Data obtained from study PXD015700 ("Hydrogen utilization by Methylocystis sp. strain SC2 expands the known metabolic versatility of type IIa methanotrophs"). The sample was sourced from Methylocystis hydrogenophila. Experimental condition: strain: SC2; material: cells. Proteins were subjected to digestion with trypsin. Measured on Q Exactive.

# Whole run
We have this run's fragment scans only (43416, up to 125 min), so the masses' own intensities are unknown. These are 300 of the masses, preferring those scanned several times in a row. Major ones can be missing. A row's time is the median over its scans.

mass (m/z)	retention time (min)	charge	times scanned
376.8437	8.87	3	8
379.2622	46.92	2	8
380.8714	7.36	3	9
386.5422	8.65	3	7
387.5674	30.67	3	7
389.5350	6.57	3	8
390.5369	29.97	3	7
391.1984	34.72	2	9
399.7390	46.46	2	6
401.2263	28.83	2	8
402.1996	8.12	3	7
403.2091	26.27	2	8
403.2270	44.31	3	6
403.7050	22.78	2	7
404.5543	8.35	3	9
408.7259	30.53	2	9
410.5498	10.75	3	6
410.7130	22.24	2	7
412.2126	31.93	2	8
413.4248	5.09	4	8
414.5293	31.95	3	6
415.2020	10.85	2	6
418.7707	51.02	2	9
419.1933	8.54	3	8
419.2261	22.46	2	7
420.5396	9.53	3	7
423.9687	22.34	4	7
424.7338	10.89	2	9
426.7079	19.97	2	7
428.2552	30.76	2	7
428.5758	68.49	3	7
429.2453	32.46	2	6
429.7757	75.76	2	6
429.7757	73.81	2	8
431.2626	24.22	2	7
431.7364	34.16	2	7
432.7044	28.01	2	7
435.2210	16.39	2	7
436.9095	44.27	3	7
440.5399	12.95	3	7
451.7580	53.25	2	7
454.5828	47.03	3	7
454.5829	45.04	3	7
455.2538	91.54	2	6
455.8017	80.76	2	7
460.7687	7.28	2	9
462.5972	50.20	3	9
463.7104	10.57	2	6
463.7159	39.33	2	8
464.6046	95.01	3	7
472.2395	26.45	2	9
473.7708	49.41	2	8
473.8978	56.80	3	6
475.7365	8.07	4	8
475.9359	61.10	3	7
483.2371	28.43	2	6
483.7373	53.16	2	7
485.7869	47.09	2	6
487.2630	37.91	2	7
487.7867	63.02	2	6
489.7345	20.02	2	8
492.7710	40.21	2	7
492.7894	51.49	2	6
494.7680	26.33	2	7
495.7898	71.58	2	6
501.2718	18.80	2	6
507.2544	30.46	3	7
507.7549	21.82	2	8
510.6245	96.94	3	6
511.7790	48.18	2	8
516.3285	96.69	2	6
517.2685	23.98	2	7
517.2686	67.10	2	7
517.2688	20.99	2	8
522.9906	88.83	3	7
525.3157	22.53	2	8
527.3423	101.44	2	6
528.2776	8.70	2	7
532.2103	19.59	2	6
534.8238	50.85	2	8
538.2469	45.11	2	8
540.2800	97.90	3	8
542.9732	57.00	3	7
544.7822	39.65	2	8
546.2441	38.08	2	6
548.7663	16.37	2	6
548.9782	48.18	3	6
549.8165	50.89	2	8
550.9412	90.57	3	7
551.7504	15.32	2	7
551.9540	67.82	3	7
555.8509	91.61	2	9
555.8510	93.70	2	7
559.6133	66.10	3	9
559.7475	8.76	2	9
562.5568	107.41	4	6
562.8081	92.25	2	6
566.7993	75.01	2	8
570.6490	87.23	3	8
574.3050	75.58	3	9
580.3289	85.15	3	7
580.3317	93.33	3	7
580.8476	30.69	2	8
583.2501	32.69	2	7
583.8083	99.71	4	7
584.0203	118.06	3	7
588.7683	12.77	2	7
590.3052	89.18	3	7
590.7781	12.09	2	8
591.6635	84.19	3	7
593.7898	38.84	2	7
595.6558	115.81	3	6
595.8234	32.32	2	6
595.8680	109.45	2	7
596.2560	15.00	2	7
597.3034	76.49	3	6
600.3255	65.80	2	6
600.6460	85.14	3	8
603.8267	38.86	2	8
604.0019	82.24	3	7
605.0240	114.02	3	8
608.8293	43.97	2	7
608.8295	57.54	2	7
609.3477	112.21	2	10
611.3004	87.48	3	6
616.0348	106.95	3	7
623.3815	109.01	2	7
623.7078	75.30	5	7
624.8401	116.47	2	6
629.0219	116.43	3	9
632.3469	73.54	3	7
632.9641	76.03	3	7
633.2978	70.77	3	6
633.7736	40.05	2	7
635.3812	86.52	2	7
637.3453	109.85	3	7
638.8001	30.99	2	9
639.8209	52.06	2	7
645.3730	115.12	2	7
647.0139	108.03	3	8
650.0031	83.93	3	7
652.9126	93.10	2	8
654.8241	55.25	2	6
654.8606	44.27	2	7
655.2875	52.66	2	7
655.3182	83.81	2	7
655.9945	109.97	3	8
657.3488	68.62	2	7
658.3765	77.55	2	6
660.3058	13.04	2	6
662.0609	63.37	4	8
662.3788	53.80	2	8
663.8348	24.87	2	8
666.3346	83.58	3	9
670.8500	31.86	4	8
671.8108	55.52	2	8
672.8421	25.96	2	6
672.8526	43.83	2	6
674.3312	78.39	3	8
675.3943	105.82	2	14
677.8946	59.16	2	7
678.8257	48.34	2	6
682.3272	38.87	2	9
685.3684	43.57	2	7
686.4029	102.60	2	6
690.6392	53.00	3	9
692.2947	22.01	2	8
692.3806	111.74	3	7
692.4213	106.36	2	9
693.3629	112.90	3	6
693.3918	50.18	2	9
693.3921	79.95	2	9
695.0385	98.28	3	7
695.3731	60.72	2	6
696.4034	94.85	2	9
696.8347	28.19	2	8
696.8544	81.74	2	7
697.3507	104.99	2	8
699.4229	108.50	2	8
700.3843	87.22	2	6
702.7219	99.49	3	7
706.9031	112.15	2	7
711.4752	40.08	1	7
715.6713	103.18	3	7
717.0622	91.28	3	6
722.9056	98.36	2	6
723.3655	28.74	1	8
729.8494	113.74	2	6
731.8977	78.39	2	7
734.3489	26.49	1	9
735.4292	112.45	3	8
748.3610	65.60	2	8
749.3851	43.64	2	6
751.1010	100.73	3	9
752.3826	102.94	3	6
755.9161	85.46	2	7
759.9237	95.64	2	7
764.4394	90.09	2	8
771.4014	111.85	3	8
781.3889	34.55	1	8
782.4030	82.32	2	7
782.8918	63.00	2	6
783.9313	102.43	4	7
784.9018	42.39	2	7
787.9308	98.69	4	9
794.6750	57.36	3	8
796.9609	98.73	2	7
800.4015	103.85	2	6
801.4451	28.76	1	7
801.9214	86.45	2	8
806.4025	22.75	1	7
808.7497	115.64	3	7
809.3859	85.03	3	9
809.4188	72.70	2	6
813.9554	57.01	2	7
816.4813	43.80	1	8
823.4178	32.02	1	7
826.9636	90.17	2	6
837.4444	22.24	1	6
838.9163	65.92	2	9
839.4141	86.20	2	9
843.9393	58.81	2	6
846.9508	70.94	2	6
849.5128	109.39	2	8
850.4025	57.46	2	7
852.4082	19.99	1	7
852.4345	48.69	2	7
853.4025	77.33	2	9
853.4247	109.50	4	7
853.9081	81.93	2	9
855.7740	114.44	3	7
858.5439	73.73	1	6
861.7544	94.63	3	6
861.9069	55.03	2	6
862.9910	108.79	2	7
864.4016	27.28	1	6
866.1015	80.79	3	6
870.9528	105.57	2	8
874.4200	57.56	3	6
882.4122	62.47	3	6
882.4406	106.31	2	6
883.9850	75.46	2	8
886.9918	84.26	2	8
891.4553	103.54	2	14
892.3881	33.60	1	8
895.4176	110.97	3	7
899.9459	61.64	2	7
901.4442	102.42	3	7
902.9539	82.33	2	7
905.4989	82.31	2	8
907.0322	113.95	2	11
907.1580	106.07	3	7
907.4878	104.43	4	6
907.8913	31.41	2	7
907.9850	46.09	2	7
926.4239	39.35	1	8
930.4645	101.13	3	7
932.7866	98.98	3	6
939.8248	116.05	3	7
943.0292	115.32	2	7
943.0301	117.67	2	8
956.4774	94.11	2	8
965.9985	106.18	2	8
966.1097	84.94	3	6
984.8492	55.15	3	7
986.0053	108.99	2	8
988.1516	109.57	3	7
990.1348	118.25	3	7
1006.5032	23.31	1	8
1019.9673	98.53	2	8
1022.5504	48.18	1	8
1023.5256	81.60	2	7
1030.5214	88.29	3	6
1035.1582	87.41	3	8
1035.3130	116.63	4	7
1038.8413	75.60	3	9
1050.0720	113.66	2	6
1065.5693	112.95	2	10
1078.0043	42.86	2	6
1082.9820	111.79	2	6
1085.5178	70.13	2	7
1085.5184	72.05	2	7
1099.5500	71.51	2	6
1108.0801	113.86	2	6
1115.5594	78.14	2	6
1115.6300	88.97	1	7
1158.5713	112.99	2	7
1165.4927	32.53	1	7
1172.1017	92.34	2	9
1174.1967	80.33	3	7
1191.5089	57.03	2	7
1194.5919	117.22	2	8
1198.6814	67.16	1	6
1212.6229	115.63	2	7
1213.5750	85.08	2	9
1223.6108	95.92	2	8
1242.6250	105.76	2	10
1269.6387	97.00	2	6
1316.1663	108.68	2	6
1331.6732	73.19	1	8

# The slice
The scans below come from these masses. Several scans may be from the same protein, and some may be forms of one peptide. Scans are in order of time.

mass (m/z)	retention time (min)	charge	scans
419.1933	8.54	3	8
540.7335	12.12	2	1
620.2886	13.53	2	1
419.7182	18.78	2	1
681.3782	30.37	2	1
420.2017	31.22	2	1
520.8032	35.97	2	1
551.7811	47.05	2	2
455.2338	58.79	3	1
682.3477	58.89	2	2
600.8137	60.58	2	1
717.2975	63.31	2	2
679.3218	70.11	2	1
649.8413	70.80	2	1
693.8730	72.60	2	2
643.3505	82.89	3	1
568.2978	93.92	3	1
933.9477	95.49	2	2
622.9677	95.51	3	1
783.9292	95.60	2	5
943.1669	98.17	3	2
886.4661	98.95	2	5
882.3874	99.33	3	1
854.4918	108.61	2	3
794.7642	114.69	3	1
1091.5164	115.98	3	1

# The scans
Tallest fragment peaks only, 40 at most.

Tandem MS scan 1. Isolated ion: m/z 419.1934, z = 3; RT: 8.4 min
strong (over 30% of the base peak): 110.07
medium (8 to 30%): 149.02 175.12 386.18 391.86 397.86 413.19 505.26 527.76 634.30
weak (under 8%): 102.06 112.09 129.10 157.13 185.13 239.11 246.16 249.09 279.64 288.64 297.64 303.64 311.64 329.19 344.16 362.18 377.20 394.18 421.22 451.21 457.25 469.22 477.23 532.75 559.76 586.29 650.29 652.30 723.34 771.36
Putative peptide: HTM(+15.99)VHEQMAR (0.98)
Assigned peaks:
110.07 imm. H
397.86 parent-64^3
634.30 y5
413.19 parent-18^3
527.76 y9-64^2
386.18 y6^2
505.26 y4
175.12 y1
239.11 b2
559.76 y9^2
377.20 y3
246.16 y2
771.36 y6
102.06 imm. E
311.64 b5^2
112.09 imm. R-17
421.22 b4-64

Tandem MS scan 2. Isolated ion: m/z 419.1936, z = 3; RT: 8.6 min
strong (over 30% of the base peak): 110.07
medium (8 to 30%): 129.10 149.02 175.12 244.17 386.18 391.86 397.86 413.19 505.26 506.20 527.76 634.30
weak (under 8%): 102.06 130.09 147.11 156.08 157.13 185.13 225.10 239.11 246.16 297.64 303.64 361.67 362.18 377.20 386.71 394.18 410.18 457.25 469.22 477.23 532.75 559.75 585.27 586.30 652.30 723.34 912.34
Same precursor as scan 1 and at about the same time. The peaks in common include that scan's b2, y1, y2, y3, y4, y5, y6^2 and y9^2.
Putative peptide: HTM(+15.99)VHEQMAR (0.98)
Assigned peaks:
110.07 imm. H
397.86 parent-64^3
634.30 y5
413.19 parent-18^3
527.76 y9-64^2
175.12 y1
505.26 y4
386.18 y6^2
239.11 b2
559.75 y9^2
102.06 imm. E
246.16 y2
377.20 y3

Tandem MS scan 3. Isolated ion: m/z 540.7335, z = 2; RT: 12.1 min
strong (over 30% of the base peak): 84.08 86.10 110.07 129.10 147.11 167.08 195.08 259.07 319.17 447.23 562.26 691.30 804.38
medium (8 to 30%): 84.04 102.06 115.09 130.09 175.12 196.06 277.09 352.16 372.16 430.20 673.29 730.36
Putative peptide: EM(+15.99)IEDQGSR (0.99)
Assigned peaks:
259.07 b2-18
86.10 imm. L/I
691.30 y6
804.38 y7
562.26 y5
447.23 y4
319.17 y3
84.04 imm. E-18
277.09 b2
102.06 a1
175.12 y1
673.29 y6-18
372.16 b3-18
430.20 y4-17

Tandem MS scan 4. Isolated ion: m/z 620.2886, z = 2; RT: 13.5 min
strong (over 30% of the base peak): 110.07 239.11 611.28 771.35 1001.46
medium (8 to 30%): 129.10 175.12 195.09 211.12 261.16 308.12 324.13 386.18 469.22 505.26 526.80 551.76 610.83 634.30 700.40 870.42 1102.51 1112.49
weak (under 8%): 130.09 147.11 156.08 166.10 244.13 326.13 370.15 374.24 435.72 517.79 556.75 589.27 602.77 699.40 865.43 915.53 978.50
Against scan 1, this peptide measures about 16.00 Da lighter. Recurring here: that scan's b2, y1, y4, y5, y6 and y6^2. Shifted by that mass, divided by the ion's charge: scan 1's y9^2 to 551.76.
Putative peptide: HTMVHEQMAR (0.99)
Assigned peaks:
110.07 imm. H
611.28 parent-18^2
1001.46 y8
239.11 b2
771.35 y6
1102.51 y9
870.42 y7
551.76 y9^2
634.30 y5
175.12 y1
505.26 y4
386.18 y6^2
469.22 b4
211.12 a2
370.15 b3
435.72 y7^2

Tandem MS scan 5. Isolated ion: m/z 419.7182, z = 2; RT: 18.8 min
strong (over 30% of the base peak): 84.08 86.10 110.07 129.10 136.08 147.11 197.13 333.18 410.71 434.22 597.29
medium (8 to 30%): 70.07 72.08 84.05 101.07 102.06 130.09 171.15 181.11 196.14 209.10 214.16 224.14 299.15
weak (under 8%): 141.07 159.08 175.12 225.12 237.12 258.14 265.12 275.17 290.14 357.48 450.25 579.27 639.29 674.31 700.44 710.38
Putative peptide: QLYTGEK (0.99)
Assigned peaks:
136.08 imm. Y
410.71 parent-18^2
147.11 y1
434.22 y4
129.10 y1-18
597.29 y5
333.18 y3
84.08 imm. K-17
86.10 imm. L/I
130.09 y1-17
214.16 a2
224.14 b2-18
84.05 imm. E-18
209.10 y4-17^2
101.07 a1
299.15 y5^2
102.06 imm. E
265.12 YT internal
225.12 b2-17
674.31 b6-18
141.07 TG-18 internal
710.38 y6
159.08 TG internal
237.12 YT-28 internal
258.14 y2-18
290.14 y5-18^2
579.27 y5-18

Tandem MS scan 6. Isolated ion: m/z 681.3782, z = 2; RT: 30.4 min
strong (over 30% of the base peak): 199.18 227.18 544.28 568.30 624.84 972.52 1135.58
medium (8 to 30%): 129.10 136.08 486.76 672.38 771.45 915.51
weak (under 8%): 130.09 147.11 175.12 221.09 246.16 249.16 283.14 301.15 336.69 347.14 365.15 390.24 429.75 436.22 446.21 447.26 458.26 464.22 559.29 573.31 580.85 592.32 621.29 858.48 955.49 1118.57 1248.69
Putative peptide: ILYGGSVKPSNAR (0.99)
Assigned peaks:
568.30 y11^2
544.28 y5
1135.58 y11
199.18 a2
972.52 y10
624.84 y12^2
227.18 b2
672.38 y6
486.76 y10^2
136.08 imm. Y
915.51 y9
771.45 y7
458.26 y9^2
858.48 y8
175.12 y1
559.29 y11-18^2
221.09 YG internal
246.16 y2
301.15 GGSV internal
1118.57 y11-17
429.75 y8^2
365.15 YGGS internal
955.49 y10-17
336.69 y6^2
447.26 b4
573.31 b6-18
390.24 b3

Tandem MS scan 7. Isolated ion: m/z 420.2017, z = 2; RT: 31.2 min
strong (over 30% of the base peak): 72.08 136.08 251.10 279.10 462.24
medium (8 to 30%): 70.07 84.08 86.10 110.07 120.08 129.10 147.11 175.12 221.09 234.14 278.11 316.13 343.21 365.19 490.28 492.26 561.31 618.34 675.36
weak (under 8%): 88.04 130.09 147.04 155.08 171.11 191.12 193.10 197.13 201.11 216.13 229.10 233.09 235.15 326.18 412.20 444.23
Putative peptide: DYVPMSK (0.99)
Assigned peaks:
251.10 a2
136.08 imm. Y
72.08 imm. V
462.24 y4
279.10 b2
234.14 y2
561.31 y5
70.07 imm. P
84.08 imm. K-17
129.10 y1-18
147.11 y1
316.13 PMS internal
365.19 y3
229.10 PM internal
201.11 PM-28 internal
216.13 y2-18
444.23 y4-18
197.13 VP internal
130.09 y1-17
88.04 a1
Probable second peptide in the scan: YGGAFPAR, 2+, precursor 419.71. Ions: y1 175.12, b2 221.09, b3 278.11, y3 343.21, y4 490.28, y6 618.34, y7 675.36

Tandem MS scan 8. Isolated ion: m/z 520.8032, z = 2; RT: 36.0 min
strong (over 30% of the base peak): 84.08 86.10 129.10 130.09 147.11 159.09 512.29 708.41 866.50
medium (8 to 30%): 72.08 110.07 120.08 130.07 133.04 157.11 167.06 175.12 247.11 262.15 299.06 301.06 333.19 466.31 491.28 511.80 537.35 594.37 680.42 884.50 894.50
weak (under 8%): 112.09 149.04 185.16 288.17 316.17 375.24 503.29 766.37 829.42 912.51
Putative peptide: RPLVAGNWK (0.99)
Assigned peaks:
159.09 imm. W
708.41 b7
147.11 y1
129.10 y1-18
84.08 imm. K-17
512.29 parent-17^2
86.10 imm. L/I
866.50 a8
130.09 y1-17
894.50 b8
333.19 y2
72.08 imm. V
680.42 a7
511.80 parent-18^2
884.50 y8
537.35 b5
594.37 b6
466.31 b4
316.17 y2-17
112.09 imm. R-17

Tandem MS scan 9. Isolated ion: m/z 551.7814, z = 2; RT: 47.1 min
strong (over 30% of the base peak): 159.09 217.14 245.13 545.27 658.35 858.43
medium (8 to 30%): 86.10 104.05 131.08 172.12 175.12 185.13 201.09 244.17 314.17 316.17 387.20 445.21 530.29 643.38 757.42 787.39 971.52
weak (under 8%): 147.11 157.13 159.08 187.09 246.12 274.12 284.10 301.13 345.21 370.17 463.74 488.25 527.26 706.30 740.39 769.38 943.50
Putative peptide: MLAEIGTPDR (0.99)
Assigned peaks:
217.14 a2
858.43 y8
545.27 y5
245.13 b2
658.35 y6
787.39 y7
104.05 imm. M
316.17 b3
86.10 imm. L/I
445.21 b4
201.09 AE internal
175.12 y1
387.20 y3
971.52 y9
314.17 LAE internal
185.13 LA internal
131.08 GT-28 internal
159.08 GT internal
488.25 y4
157.13 LA-28 internal
527.26 y5-18
370.17 y3-17
769.38 y7-18

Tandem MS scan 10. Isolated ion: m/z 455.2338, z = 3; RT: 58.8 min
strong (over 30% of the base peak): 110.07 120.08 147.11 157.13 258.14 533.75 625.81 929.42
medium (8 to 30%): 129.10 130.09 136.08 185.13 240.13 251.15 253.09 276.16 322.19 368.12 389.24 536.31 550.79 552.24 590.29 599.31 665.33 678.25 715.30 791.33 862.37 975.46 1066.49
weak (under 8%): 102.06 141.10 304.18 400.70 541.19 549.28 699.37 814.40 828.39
Putative peptide: IALHDDYFIEK (0.99)
Assigned peaks:
533.75 y8^2
110.07 imm. H
120.08 imm. F
625.81 y10^2
157.13 a2
147.11 y1
929.42 y7
258.14 y2-18
129.10 y1-18
130.09 y1-17
276.16 y2
136.08 imm. Y
590.29 y9^2
389.24 y3
322.19 ALH internal
251.15 LH internal
1066.49 y8
185.13 b2
975.46 b8
253.09 HD internal
536.31 y4
665.33 b6
368.12 HDD internal
814.40 y6
102.06 imm. E
699.37 y5
541.19 DDYF internal
828.39 b7

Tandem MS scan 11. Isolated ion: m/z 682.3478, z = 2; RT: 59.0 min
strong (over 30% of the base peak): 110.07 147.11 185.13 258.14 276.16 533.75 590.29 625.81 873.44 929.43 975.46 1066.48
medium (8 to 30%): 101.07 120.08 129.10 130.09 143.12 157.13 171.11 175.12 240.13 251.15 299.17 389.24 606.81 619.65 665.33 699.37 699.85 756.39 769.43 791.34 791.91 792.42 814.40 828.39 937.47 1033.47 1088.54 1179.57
Same neutral mass as scan 10, at another charge and at about the same time. The peaks in common include that scan's y3, y5, y6, y7, y8, y8^2, y9^2 and y10^2.
Putative peptide: IALHDDYFIEK (0.99)
Assigned peaks:
533.75 y8^2
929.43 y7
110.07 imm. H
185.13 b2
975.46 b8
1066.48 y8
258.14 y2-18
147.11 y1
590.29 y9^2
625.81 y10^2
276.16 y2
129.10 y1-18
157.13 a2
828.39 b7
130.09 y1-17
120.08 imm. F
389.24 y3
251.15 LH internal
814.40 y6
699.37 y5
1088.54 b9
1179.57 y9
665.33 b6

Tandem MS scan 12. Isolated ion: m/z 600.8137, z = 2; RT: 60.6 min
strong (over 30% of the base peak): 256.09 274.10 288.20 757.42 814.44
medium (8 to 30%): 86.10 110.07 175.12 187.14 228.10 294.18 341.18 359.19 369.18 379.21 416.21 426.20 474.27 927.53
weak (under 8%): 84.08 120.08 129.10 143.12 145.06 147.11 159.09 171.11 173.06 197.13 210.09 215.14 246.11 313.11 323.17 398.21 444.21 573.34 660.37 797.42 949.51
Putative peptide: DGTLGPSVADIR (0.99)
Assigned peaks:
814.44 y8
757.42 y7
288.20 y2
256.09 b3-18
274.10 b3
86.10 imm. L/I
341.18 GPSV internal
927.53 y9
175.12 y1
379.21 y7^2
369.18 b4-18
416.21 a5
474.27 y4
187.14 TL-28 internal
426.20 b5-18
171.11 LG internal
660.37 y6
246.11 a3
143.12 LG-28 internal
197.13 TL-18 internal
215.14 TL internal
573.34 y5
173.06 b2
444.21 b5
145.06 a2
797.42 y8-17

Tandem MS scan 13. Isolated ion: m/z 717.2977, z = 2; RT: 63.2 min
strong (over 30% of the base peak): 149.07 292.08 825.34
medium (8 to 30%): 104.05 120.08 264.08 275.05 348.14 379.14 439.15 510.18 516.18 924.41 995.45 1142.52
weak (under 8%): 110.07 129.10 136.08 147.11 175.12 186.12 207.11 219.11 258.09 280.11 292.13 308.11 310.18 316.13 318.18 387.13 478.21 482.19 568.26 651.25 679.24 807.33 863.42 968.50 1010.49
Putative peptide: MC(+57.02)FAVPC(+57.02)EEYK (0.99)
Assigned peaks:
825.34 y6
292.08 b2
1142.52 y9
104.05 imm. M
439.15 b3
379.14 C(+57.02)FA internal
120.08 imm. F
516.18 PC(+57.02)EE internal
924.41 y7
995.45 y8
510.18 b4
264.08 a2
679.24 PC(+57.02)EEY internal
478.21 C(+57.02)FAV internal
387.13 PC(+57.02)E internal
308.11 C(+57.02)F internal
280.11 C(+57.02)F-28 internal
136.08 imm. Y
219.11 FA internal
258.09 PC(+57.02) internal
129.10 y1-18
147.11 y1
482.19 a4
568.26 y4
318.18 FAV internal
807.33 y6-18
310.18 y2

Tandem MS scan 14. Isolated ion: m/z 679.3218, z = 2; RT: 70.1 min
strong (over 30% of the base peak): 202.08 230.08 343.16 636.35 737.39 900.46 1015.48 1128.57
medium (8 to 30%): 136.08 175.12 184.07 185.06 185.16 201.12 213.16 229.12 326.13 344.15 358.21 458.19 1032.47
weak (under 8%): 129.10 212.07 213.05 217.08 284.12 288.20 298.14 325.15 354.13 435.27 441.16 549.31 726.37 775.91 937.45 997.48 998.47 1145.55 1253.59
Putative peptide: NDLDYTSNFLR (0.99)
Assigned peaks:
1015.48 y8
230.08 b2
900.46 y7
737.39 y6
636.35 y5
1128.57 y9
202.08 a2
343.16 b3
175.12 y1
458.19 b4
136.08 imm. Y
326.13 b3-17
201.12 DL-28 internal
229.12 DL internal
997.48 y8-18
212.07 b2-18
213.05 b2-17
549.31 y4
288.20 y2
441.16 b4-17
435.27 y3
325.15 b3-18
998.47 y8-17

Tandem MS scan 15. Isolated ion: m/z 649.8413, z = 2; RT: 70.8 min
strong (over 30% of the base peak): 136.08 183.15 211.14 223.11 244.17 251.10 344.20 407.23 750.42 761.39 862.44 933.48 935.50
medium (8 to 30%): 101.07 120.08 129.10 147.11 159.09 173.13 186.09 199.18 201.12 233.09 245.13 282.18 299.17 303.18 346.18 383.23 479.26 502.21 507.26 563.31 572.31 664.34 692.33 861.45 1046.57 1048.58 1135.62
Putative peptide: YSIGQPFVYPK (0.99)
Assigned peaks:
136.08 imm. Y
750.42 y6
935.50 y8
244.17 y2
251.10 b2
223.11 a2
407.23 y3
344.20 PFV internal
129.10 y1-18
507.26 PFVY internal
1048.58 y9
346.18 b3-18
173.13 SI-28 internal
1135.62 y10
233.09 b2-18
245.13 PF internal
147.11 y1
101.07 imm. Q
186.09 GQ internal
201.12 SI internal
299.17 IGQ internal
861.45 y7-17
120.08 imm. F
Probable second peptide in the scan: GVPIATPVFDGAR, 2+, precursor 650.35. Ions: y3 303.18, y6 664.34, y7 761.39, y8 862.44, y9 933.48, y10 1046.57

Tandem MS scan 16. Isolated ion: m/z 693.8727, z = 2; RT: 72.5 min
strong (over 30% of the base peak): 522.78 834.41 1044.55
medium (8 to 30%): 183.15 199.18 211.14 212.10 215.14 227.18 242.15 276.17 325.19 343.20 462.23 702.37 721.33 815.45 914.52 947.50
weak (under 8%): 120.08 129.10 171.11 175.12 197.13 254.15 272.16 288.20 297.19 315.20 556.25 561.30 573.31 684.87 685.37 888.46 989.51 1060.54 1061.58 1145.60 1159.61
Putative peptide: AGLTPIIC(+57.02)VGETR (0.99)
Assigned peaks:
1044.55 y9
834.41 y7
522.78 y9^2
721.33 y6
343.20 b4
242.15 b3
183.15 PI-28 internal
211.14 PI internal
227.18 II internal
947.50 y8
215.14 LT internal
325.19 b4-18
462.23 y4
276.17 y2
199.18 II-28 internal
272.16 GLT internal
573.31 y10^2
1145.60 y10
561.30 y5
197.13 LT-18 internal
175.12 y1
254.15 GLT-18 internal
685.37 parent-18^2+i
684.87 parent-18^2
171.11 GL internal
315.20 a4
Probable second peptide in the scan: NPDFVLPSEEIK, 2+, precursor 694.36. Ions: b2 212.10, y6 702.37, y7 815.45, y8 914.52, y9 1061.58

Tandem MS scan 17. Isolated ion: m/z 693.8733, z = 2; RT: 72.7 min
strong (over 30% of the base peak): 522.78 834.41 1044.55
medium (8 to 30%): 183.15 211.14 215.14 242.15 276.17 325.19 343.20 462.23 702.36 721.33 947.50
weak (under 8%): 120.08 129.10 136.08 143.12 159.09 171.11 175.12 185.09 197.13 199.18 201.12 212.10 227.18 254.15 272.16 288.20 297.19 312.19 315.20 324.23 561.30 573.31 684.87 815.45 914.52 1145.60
Same precursor as scan 16 and at about the same time. Recurring here: scan 16's y5, y6, y7, y8, y9, y9^2, y10 and y10^2.
Putative peptide: AGLTPIIC(+57.02)VGETR (0.99)
Assigned peaks:
1044.55 y9
522.78 y9^2
834.41 y7
721.33 y6
242.15 b3
343.20 b4
183.15 PI-28 internal
211.14 PI internal
215.14 LT internal
947.50 y8
325.19 b4-18
462.23 y4
276.17 y2
573.31 y10^2
1145.60 y10
272.16 GLT internal
561.30 y5
197.13 LT-18 internal
684.87 parent-18^2
175.12 y1
315.20 a4
199.18 II-28 internal
227.18 II internal
254.15 GLT-18 internal
171.11 GL internal
324.23 PII internal
143.12 GL-28 internal
312.19 LTP internal

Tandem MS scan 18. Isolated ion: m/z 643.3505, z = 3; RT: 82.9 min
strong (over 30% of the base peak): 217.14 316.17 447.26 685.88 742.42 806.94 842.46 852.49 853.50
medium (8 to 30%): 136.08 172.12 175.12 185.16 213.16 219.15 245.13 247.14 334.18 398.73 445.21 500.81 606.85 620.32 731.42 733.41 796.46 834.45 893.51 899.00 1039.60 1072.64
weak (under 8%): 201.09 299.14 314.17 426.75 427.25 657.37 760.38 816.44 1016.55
Relative to scan 9, the neutral mass is about 825.48 Da heavier. The peaks in common include scan 9's b2, b3, b4 and y1.
Putative peptide: MLAEIGTPDRIPQFIAR (0.99)
Assigned peaks:
842.46 y15^2
217.14 a2
685.88 y12^2
742.42 y13^2
316.17 b3
806.94 y14^2
245.13 b2
606.85 y10^2
899.00 y16^2
500.81 y8^2
175.12 y1
445.21 b4
731.42 y6
201.09 AE internal
427.25 LAEI internal
314.17 LAE internal
657.37 y11^2

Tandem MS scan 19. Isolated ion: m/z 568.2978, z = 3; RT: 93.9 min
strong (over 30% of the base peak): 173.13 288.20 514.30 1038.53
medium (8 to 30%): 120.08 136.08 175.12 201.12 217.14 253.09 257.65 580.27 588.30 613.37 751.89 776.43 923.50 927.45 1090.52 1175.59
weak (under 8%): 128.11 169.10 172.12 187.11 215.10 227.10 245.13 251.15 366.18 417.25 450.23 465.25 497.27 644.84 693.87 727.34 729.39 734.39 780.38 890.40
Putative peptide: SIDVLHDFYVPEIR (0.99)
Assigned peaks:
173.13 a2
514.30 y4
288.20 y2
1038.53 y8
588.30 y9^2
751.89 y12^2
257.65 y4^2
923.50 y7
136.08 imm. Y
927.45 b8
776.43 y6
1090.52 b9
175.12 y1
613.37 y5
201.12 b2
253.09 HD internal
1175.59 y9
120.08 imm. F
215.10 DV internal
417.25 y3
187.11 DV-28 internal
644.84 y10^2
780.38 b7
465.25 DVLH internal
251.15 LH internal
497.27 y4-17
227.10 PE internal
366.18 LHD internal

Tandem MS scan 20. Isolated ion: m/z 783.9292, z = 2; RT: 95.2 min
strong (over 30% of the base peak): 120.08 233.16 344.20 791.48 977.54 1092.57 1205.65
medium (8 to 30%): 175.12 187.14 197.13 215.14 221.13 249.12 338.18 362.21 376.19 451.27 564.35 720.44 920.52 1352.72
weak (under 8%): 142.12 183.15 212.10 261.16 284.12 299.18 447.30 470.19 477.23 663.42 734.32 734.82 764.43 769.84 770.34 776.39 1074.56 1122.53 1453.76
Putative peptide: ITFIDGEAGVLLYR (0.99)
Assigned peaks:
1092.57 y10
120.08 imm. F
344.20 b3-18
977.54 y9
1205.65 y11
791.48 y7
233.16 FI-28 internal
720.44 y6
197.13 b2-18
1352.72 y12
215.14 b2
187.14 a2
249.12 TF internal
362.21 b3
564.35 y4
221.13 TF-28 internal
175.12 y1
338.18 y2
376.19 FID internal
920.52 y8
451.27 y3
261.16 FI internal
1453.76 y13
1074.56 y10-18
477.23 TFID internal
663.42 y5

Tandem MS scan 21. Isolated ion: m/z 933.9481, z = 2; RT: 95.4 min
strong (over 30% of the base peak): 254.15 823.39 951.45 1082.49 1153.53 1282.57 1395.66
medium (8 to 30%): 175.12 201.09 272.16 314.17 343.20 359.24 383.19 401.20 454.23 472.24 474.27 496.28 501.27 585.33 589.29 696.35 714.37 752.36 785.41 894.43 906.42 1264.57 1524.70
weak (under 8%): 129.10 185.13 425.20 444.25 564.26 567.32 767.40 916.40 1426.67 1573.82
Putative peptide: ASLAEIEAMGAAYDDALR (0.99)
Assigned peaks:
951.45 y9
1282.57 y12
1153.53 y11
1082.49 y10
823.39 y7
254.15 b3-18
1395.66 y13
472.24 b5
894.43 y8
752.36 y6
359.24 y3
272.16 b3
314.17 LAE internal
474.27 y4
1524.70 y14
343.20 b4
454.23 b5-18
175.12 y1
201.09 AE internal
589.29 y5
714.37 b7
1264.57 y12-18
696.35 b7-18
401.20 SLAE internal
785.41 b8
567.32 b6-18
185.13 LA internal
444.25 a5
767.40 b8-18

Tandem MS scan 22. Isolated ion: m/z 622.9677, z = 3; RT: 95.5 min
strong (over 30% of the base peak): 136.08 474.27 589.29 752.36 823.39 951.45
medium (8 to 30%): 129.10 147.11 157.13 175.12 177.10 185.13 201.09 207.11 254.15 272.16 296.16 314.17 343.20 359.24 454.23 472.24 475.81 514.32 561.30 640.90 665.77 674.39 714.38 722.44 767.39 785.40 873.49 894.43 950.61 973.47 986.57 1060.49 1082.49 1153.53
Same neutral mass as scan 21, at another charge and at about the same time. Recurring here: that scan's y4, y5, y6, y7, y8, y9, y10 and y11.
Putative peptide: ASLAEIEAMGAAYDDALR (0.99)
Assigned peaks:
752.36 y6
951.45 y9
589.29 y5
823.39 y7
136.08 imm. Y
474.27 y4
359.24 y3
175.12 y1
254.15 b3-18
894.43 y8
314.17 LAE internal
1082.49 y10
201.09 AE internal
785.40 b8
272.16 b3
454.23 b5-18
472.24 b5
157.13 LA-28 internal
767.39 b8-18
1153.53 y11
973.47 b10
185.13 LA internal
343.20 b4
296.16 LAE-18 internal

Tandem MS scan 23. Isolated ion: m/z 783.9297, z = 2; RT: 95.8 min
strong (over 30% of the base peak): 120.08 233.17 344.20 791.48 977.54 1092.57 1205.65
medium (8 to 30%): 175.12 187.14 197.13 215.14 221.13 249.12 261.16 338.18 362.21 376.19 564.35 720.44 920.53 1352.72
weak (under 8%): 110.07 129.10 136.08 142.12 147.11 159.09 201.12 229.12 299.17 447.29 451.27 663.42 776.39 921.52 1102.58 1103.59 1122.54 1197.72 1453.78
Same precursor as scan 20. The peaks in common include that scan's y5, y6, y7, y8, y9, y10, y11 and y12.
Putative peptide: ITFIDGEAGVLLYR (0.99)
Assigned peaks:
1092.57 y10
120.08 imm. F
344.20 b3-18
977.54 y9
1205.65 y11
233.17 FI-28 internal
791.48 y7
197.13 b2-18
720.44 y6
1352.72 y12
215.14 b2
187.14 a2
175.12 y1
564.35 y4
249.12 TF internal
362.21 b3
221.13 TF-28 internal
376.19 FID internal
920.53 y8
338.18 y2
261.16 FI internal
451.27 y3
776.39 b7
201.12 ID-28 internal
136.08 imm. Y
229.12 ID internal
663.42 y5

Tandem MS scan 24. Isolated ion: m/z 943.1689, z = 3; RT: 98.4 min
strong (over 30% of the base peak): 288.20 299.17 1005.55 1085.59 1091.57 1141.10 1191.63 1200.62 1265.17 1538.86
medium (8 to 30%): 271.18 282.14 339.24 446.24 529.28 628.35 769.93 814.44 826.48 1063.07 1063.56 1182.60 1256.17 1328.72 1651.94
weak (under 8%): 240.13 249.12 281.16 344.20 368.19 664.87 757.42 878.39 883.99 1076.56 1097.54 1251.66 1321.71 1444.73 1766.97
Relative to scan 12, the neutral mass is about 1626.87 Da heavier. Shared peaks include that scan's y2, y7 and y8.
Putative peptide: NAIFTVGDGSVDLPIKDGTLGPSVADIR (0.99)
Assigned peaks:
299.17 b3
1091.57 y22^2
288.20 y2
1265.17 y25^2
1085.59 y11
1200.62 y12
1191.63 y24^2
1538.86 y15
1005.55 y20^2
1141.10 y23^2
769.93 y15^2
826.48 y16^2
814.44 y8
1063.56 y21^2+i
1328.72 y13
271.18 a3
1063.07 y21^2
628.35 b6-18
282.14 b3-17
529.28 b5-18
339.24 PIK internal
1256.17 y25-18^2
1651.94 y16
446.24 b4
757.42 y7
883.99 y17^2
281.16 b3-18
664.87 y13^2
1321.71 y26^2
1766.97 y17
249.12 FT internal

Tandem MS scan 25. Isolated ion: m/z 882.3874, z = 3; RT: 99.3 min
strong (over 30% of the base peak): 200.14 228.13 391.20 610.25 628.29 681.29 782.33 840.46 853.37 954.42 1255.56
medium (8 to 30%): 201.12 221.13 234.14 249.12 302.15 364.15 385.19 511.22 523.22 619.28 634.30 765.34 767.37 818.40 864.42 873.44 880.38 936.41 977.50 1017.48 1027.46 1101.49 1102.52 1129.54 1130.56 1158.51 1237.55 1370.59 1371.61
Putative peptide: NLYAETGMFTFDPGFTATASC(+57.02)ESK (0.99)
Assigned peaks:
1255.56 y12
954.42 y9
782.33 y7
853.37 y8
200.14 a2
628.29 y12^2
610.25 y5
391.20 b3
228.13 b2
681.29 y6
1158.51 y11
1101.49 y10
364.15 YAE internal
1370.59 y13
523.22 y4
1237.55 y12-18
249.12 FT internal
880.38 b8
619.28 y12-18^2
221.13 FT-28 internal
302.15 PGF internal
234.14 y2
1027.46 b9
511.22 FTFD internal
936.41 y9-18

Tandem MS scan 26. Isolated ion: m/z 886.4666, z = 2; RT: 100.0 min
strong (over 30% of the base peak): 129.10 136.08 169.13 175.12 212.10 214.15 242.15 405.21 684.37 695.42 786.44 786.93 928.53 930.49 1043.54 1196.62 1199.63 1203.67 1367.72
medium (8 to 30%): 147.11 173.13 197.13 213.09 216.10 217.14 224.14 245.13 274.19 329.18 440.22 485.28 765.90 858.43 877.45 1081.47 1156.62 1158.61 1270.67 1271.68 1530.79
Putative peptide: QLYPNIDFYSGITLK (0.99)
Assigned peaks:
1367.72 y12
136.08 imm. Y
242.15 b2
129.10 y1-18
214.15 a2
405.21 b3
684.37 y12^2
1043.54 y9
212.10 PN internal
1530.79 y13
877.45 parent-18^2
224.14 b2-18
1271.68 y11+i
1156.62 y10
147.11 y1
1270.67 y11
765.90 y13^2
440.22 PNID internal

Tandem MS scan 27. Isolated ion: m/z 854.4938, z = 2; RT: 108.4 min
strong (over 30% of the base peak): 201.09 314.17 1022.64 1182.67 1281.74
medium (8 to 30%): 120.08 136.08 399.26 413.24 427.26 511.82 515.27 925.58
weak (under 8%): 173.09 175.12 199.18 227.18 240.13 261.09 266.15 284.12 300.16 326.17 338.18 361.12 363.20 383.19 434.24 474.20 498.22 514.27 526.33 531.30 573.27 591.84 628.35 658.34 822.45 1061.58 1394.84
Putative peptide: no peptide assigned

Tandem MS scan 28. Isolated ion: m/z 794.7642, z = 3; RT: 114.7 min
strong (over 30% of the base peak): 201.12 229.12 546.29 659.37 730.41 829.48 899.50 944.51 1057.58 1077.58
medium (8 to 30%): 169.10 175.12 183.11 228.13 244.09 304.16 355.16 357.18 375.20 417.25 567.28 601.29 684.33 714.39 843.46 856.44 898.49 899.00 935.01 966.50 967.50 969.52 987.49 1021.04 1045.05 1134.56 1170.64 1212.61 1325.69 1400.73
Putative peptide: EVLNELGVKDDLLDVALELER (0.99)
Assigned peaks:
730.41 y6
944.51 y8
201.12 a2
659.37 y5
829.48 y7
899.50 y16^2
229.12 b2
1077.58 y19^2
546.29 y4
1057.58 y9
175.12 y1
1212.61 b11
567.28 b5-18
304.16 y2
1021.04 y18^2
1400.73 y12
357.18 LNE internal
417.25 y3
1325.69 b12
228.13 LN internal
244.09 NE internal

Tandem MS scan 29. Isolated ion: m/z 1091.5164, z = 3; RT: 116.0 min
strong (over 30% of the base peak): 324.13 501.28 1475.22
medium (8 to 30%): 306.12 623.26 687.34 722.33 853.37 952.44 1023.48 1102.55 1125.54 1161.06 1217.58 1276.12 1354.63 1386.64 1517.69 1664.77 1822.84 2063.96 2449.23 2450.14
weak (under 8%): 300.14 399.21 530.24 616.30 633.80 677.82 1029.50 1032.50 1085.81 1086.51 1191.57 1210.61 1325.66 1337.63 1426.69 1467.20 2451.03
Putative peptide: DAHPMAVMVASVGALSAFYHDSTNIADPTQR (0.99)
Assigned peaks:
501.28 y4
324.13 b3
1475.22 y28^2
1354.63 y12
1217.58 y11
306.12 b3-18
722.33 b7
1023.48 b10
1386.64 b27^2
1102.55 y10
1276.12 y24^2
1517.69 y13
1822.84 y16
623.26 b6
1161.06 y22^2
1664.77 y14
2063.96 y19
952.44 b9
853.37 b8
1125.54 y21^2
687.34 y6
1325.66 y25^2
633.80 b13^2
1210.61 y23^2
677.82 y12^2
1029.50 y29^3
1032.50 y19^2
1191.57 b12-18
1337.63 b14
530.24 PMAVM internal
1426.69 y27^2
300.14 PMA internal
616.30 y5
399.21 PMAV internal

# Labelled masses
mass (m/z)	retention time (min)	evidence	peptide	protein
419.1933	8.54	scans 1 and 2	HTM(+15.99)VHEQMAR	Citrate synthase (A0A3G8M712)
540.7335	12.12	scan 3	EM(+15.99)IEDQGSR	Citrate synthase (A0A3G8M712)
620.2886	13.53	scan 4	HTMVHEQMAR	Citrate synthase (A0A3G8M712)
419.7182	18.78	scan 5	QLYTGEK	Citrate synthase (A0A3G8M712)
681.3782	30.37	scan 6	ILYGGSVKPSNAR	tpiA
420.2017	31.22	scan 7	DYVPMSK	Citrate synthase (A0A3G8M712)
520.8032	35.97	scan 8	RPLVAGNWK	tpiA
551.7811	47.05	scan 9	MLAEIGTPDR	Citrate synthase (A0A3G8M712)
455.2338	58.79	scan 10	IALHDDYFIEK	Citrate synthase (A0A3G8M712)
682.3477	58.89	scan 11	IALHDDYFIEK	Citrate synthase (A0A3G8M712)
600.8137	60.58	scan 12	DGTLGPSVADIR	Citrate synthase (A0A3G8M712)
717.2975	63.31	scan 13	MC(+57.02)FAVPC(+57.02)EEYK	Citrate synthase (A0A3G8M712)
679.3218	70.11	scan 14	NDLDYTSNFLR	Citrate synthase (A0A3G8M712)
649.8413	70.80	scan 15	YSIGQPFVYPK	a variant or close relative of Citrate synthase (A0A3G8M712)
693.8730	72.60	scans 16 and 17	AGLTPIIC(+57.02)VGETR	tpiA
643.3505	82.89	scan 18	MLAEIGTPDRIPQFIAR	Citrate synthase (A0A3G8M712)
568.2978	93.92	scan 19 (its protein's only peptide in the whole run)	SIDVLHDFYVPEIR	cytochrome-c oxidase (A0ABX6EI25) (rests on one peptide)
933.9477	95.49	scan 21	ASLAEIEAMGAAYDDALR	tpiA
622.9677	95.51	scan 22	ASLAEIEAMGAAYDDALR	tpiA
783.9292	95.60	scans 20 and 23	ITFIDGEAGVLLYR	Citrate synthase (A0A3G8M712)
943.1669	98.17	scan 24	NAIFTVGDGSVDLPIKDGTLGPSVADIR	Citrate synthase (A0A3G8M712)
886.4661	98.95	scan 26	QLYPNIDFYSGITLK	Citrate synthase (A0A3G8M712)
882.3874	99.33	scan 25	NLYAETGMFTFDPGFTATASC(+57.02)ESK	Citrate synthase (A0A3G8M712)
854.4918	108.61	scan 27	not assigned	-
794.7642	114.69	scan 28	EVLNELGVKDDLLDVALELER	Citrate synthase (A0A3G8M712)
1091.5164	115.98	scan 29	DAHPMAVMVASVGALSAFYHDSTNIADPTQR	Citrate synthase (A0A3G8M712)

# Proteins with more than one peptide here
- Scans 1, 2, 3, 4, 5, 7, 9, 10, 11, 12, 13, 14, 15, 18, 20, 23, 24, 25, 26, 28 and 29: 17 peptides of Citrate synthase (EHO51_07570, A0A3G8M712, Methylocystis rosea) or of its close relatives.
- Scans 6, 8, 16, 17, 21 and 22: 4 peptides of Triosephosphate isomerase (tpiA, A0A3G8M4C7, Methylocystis rosea). These scans cover residues 4-12, 18-35, 121-133 and 207-219 of its 262 residues.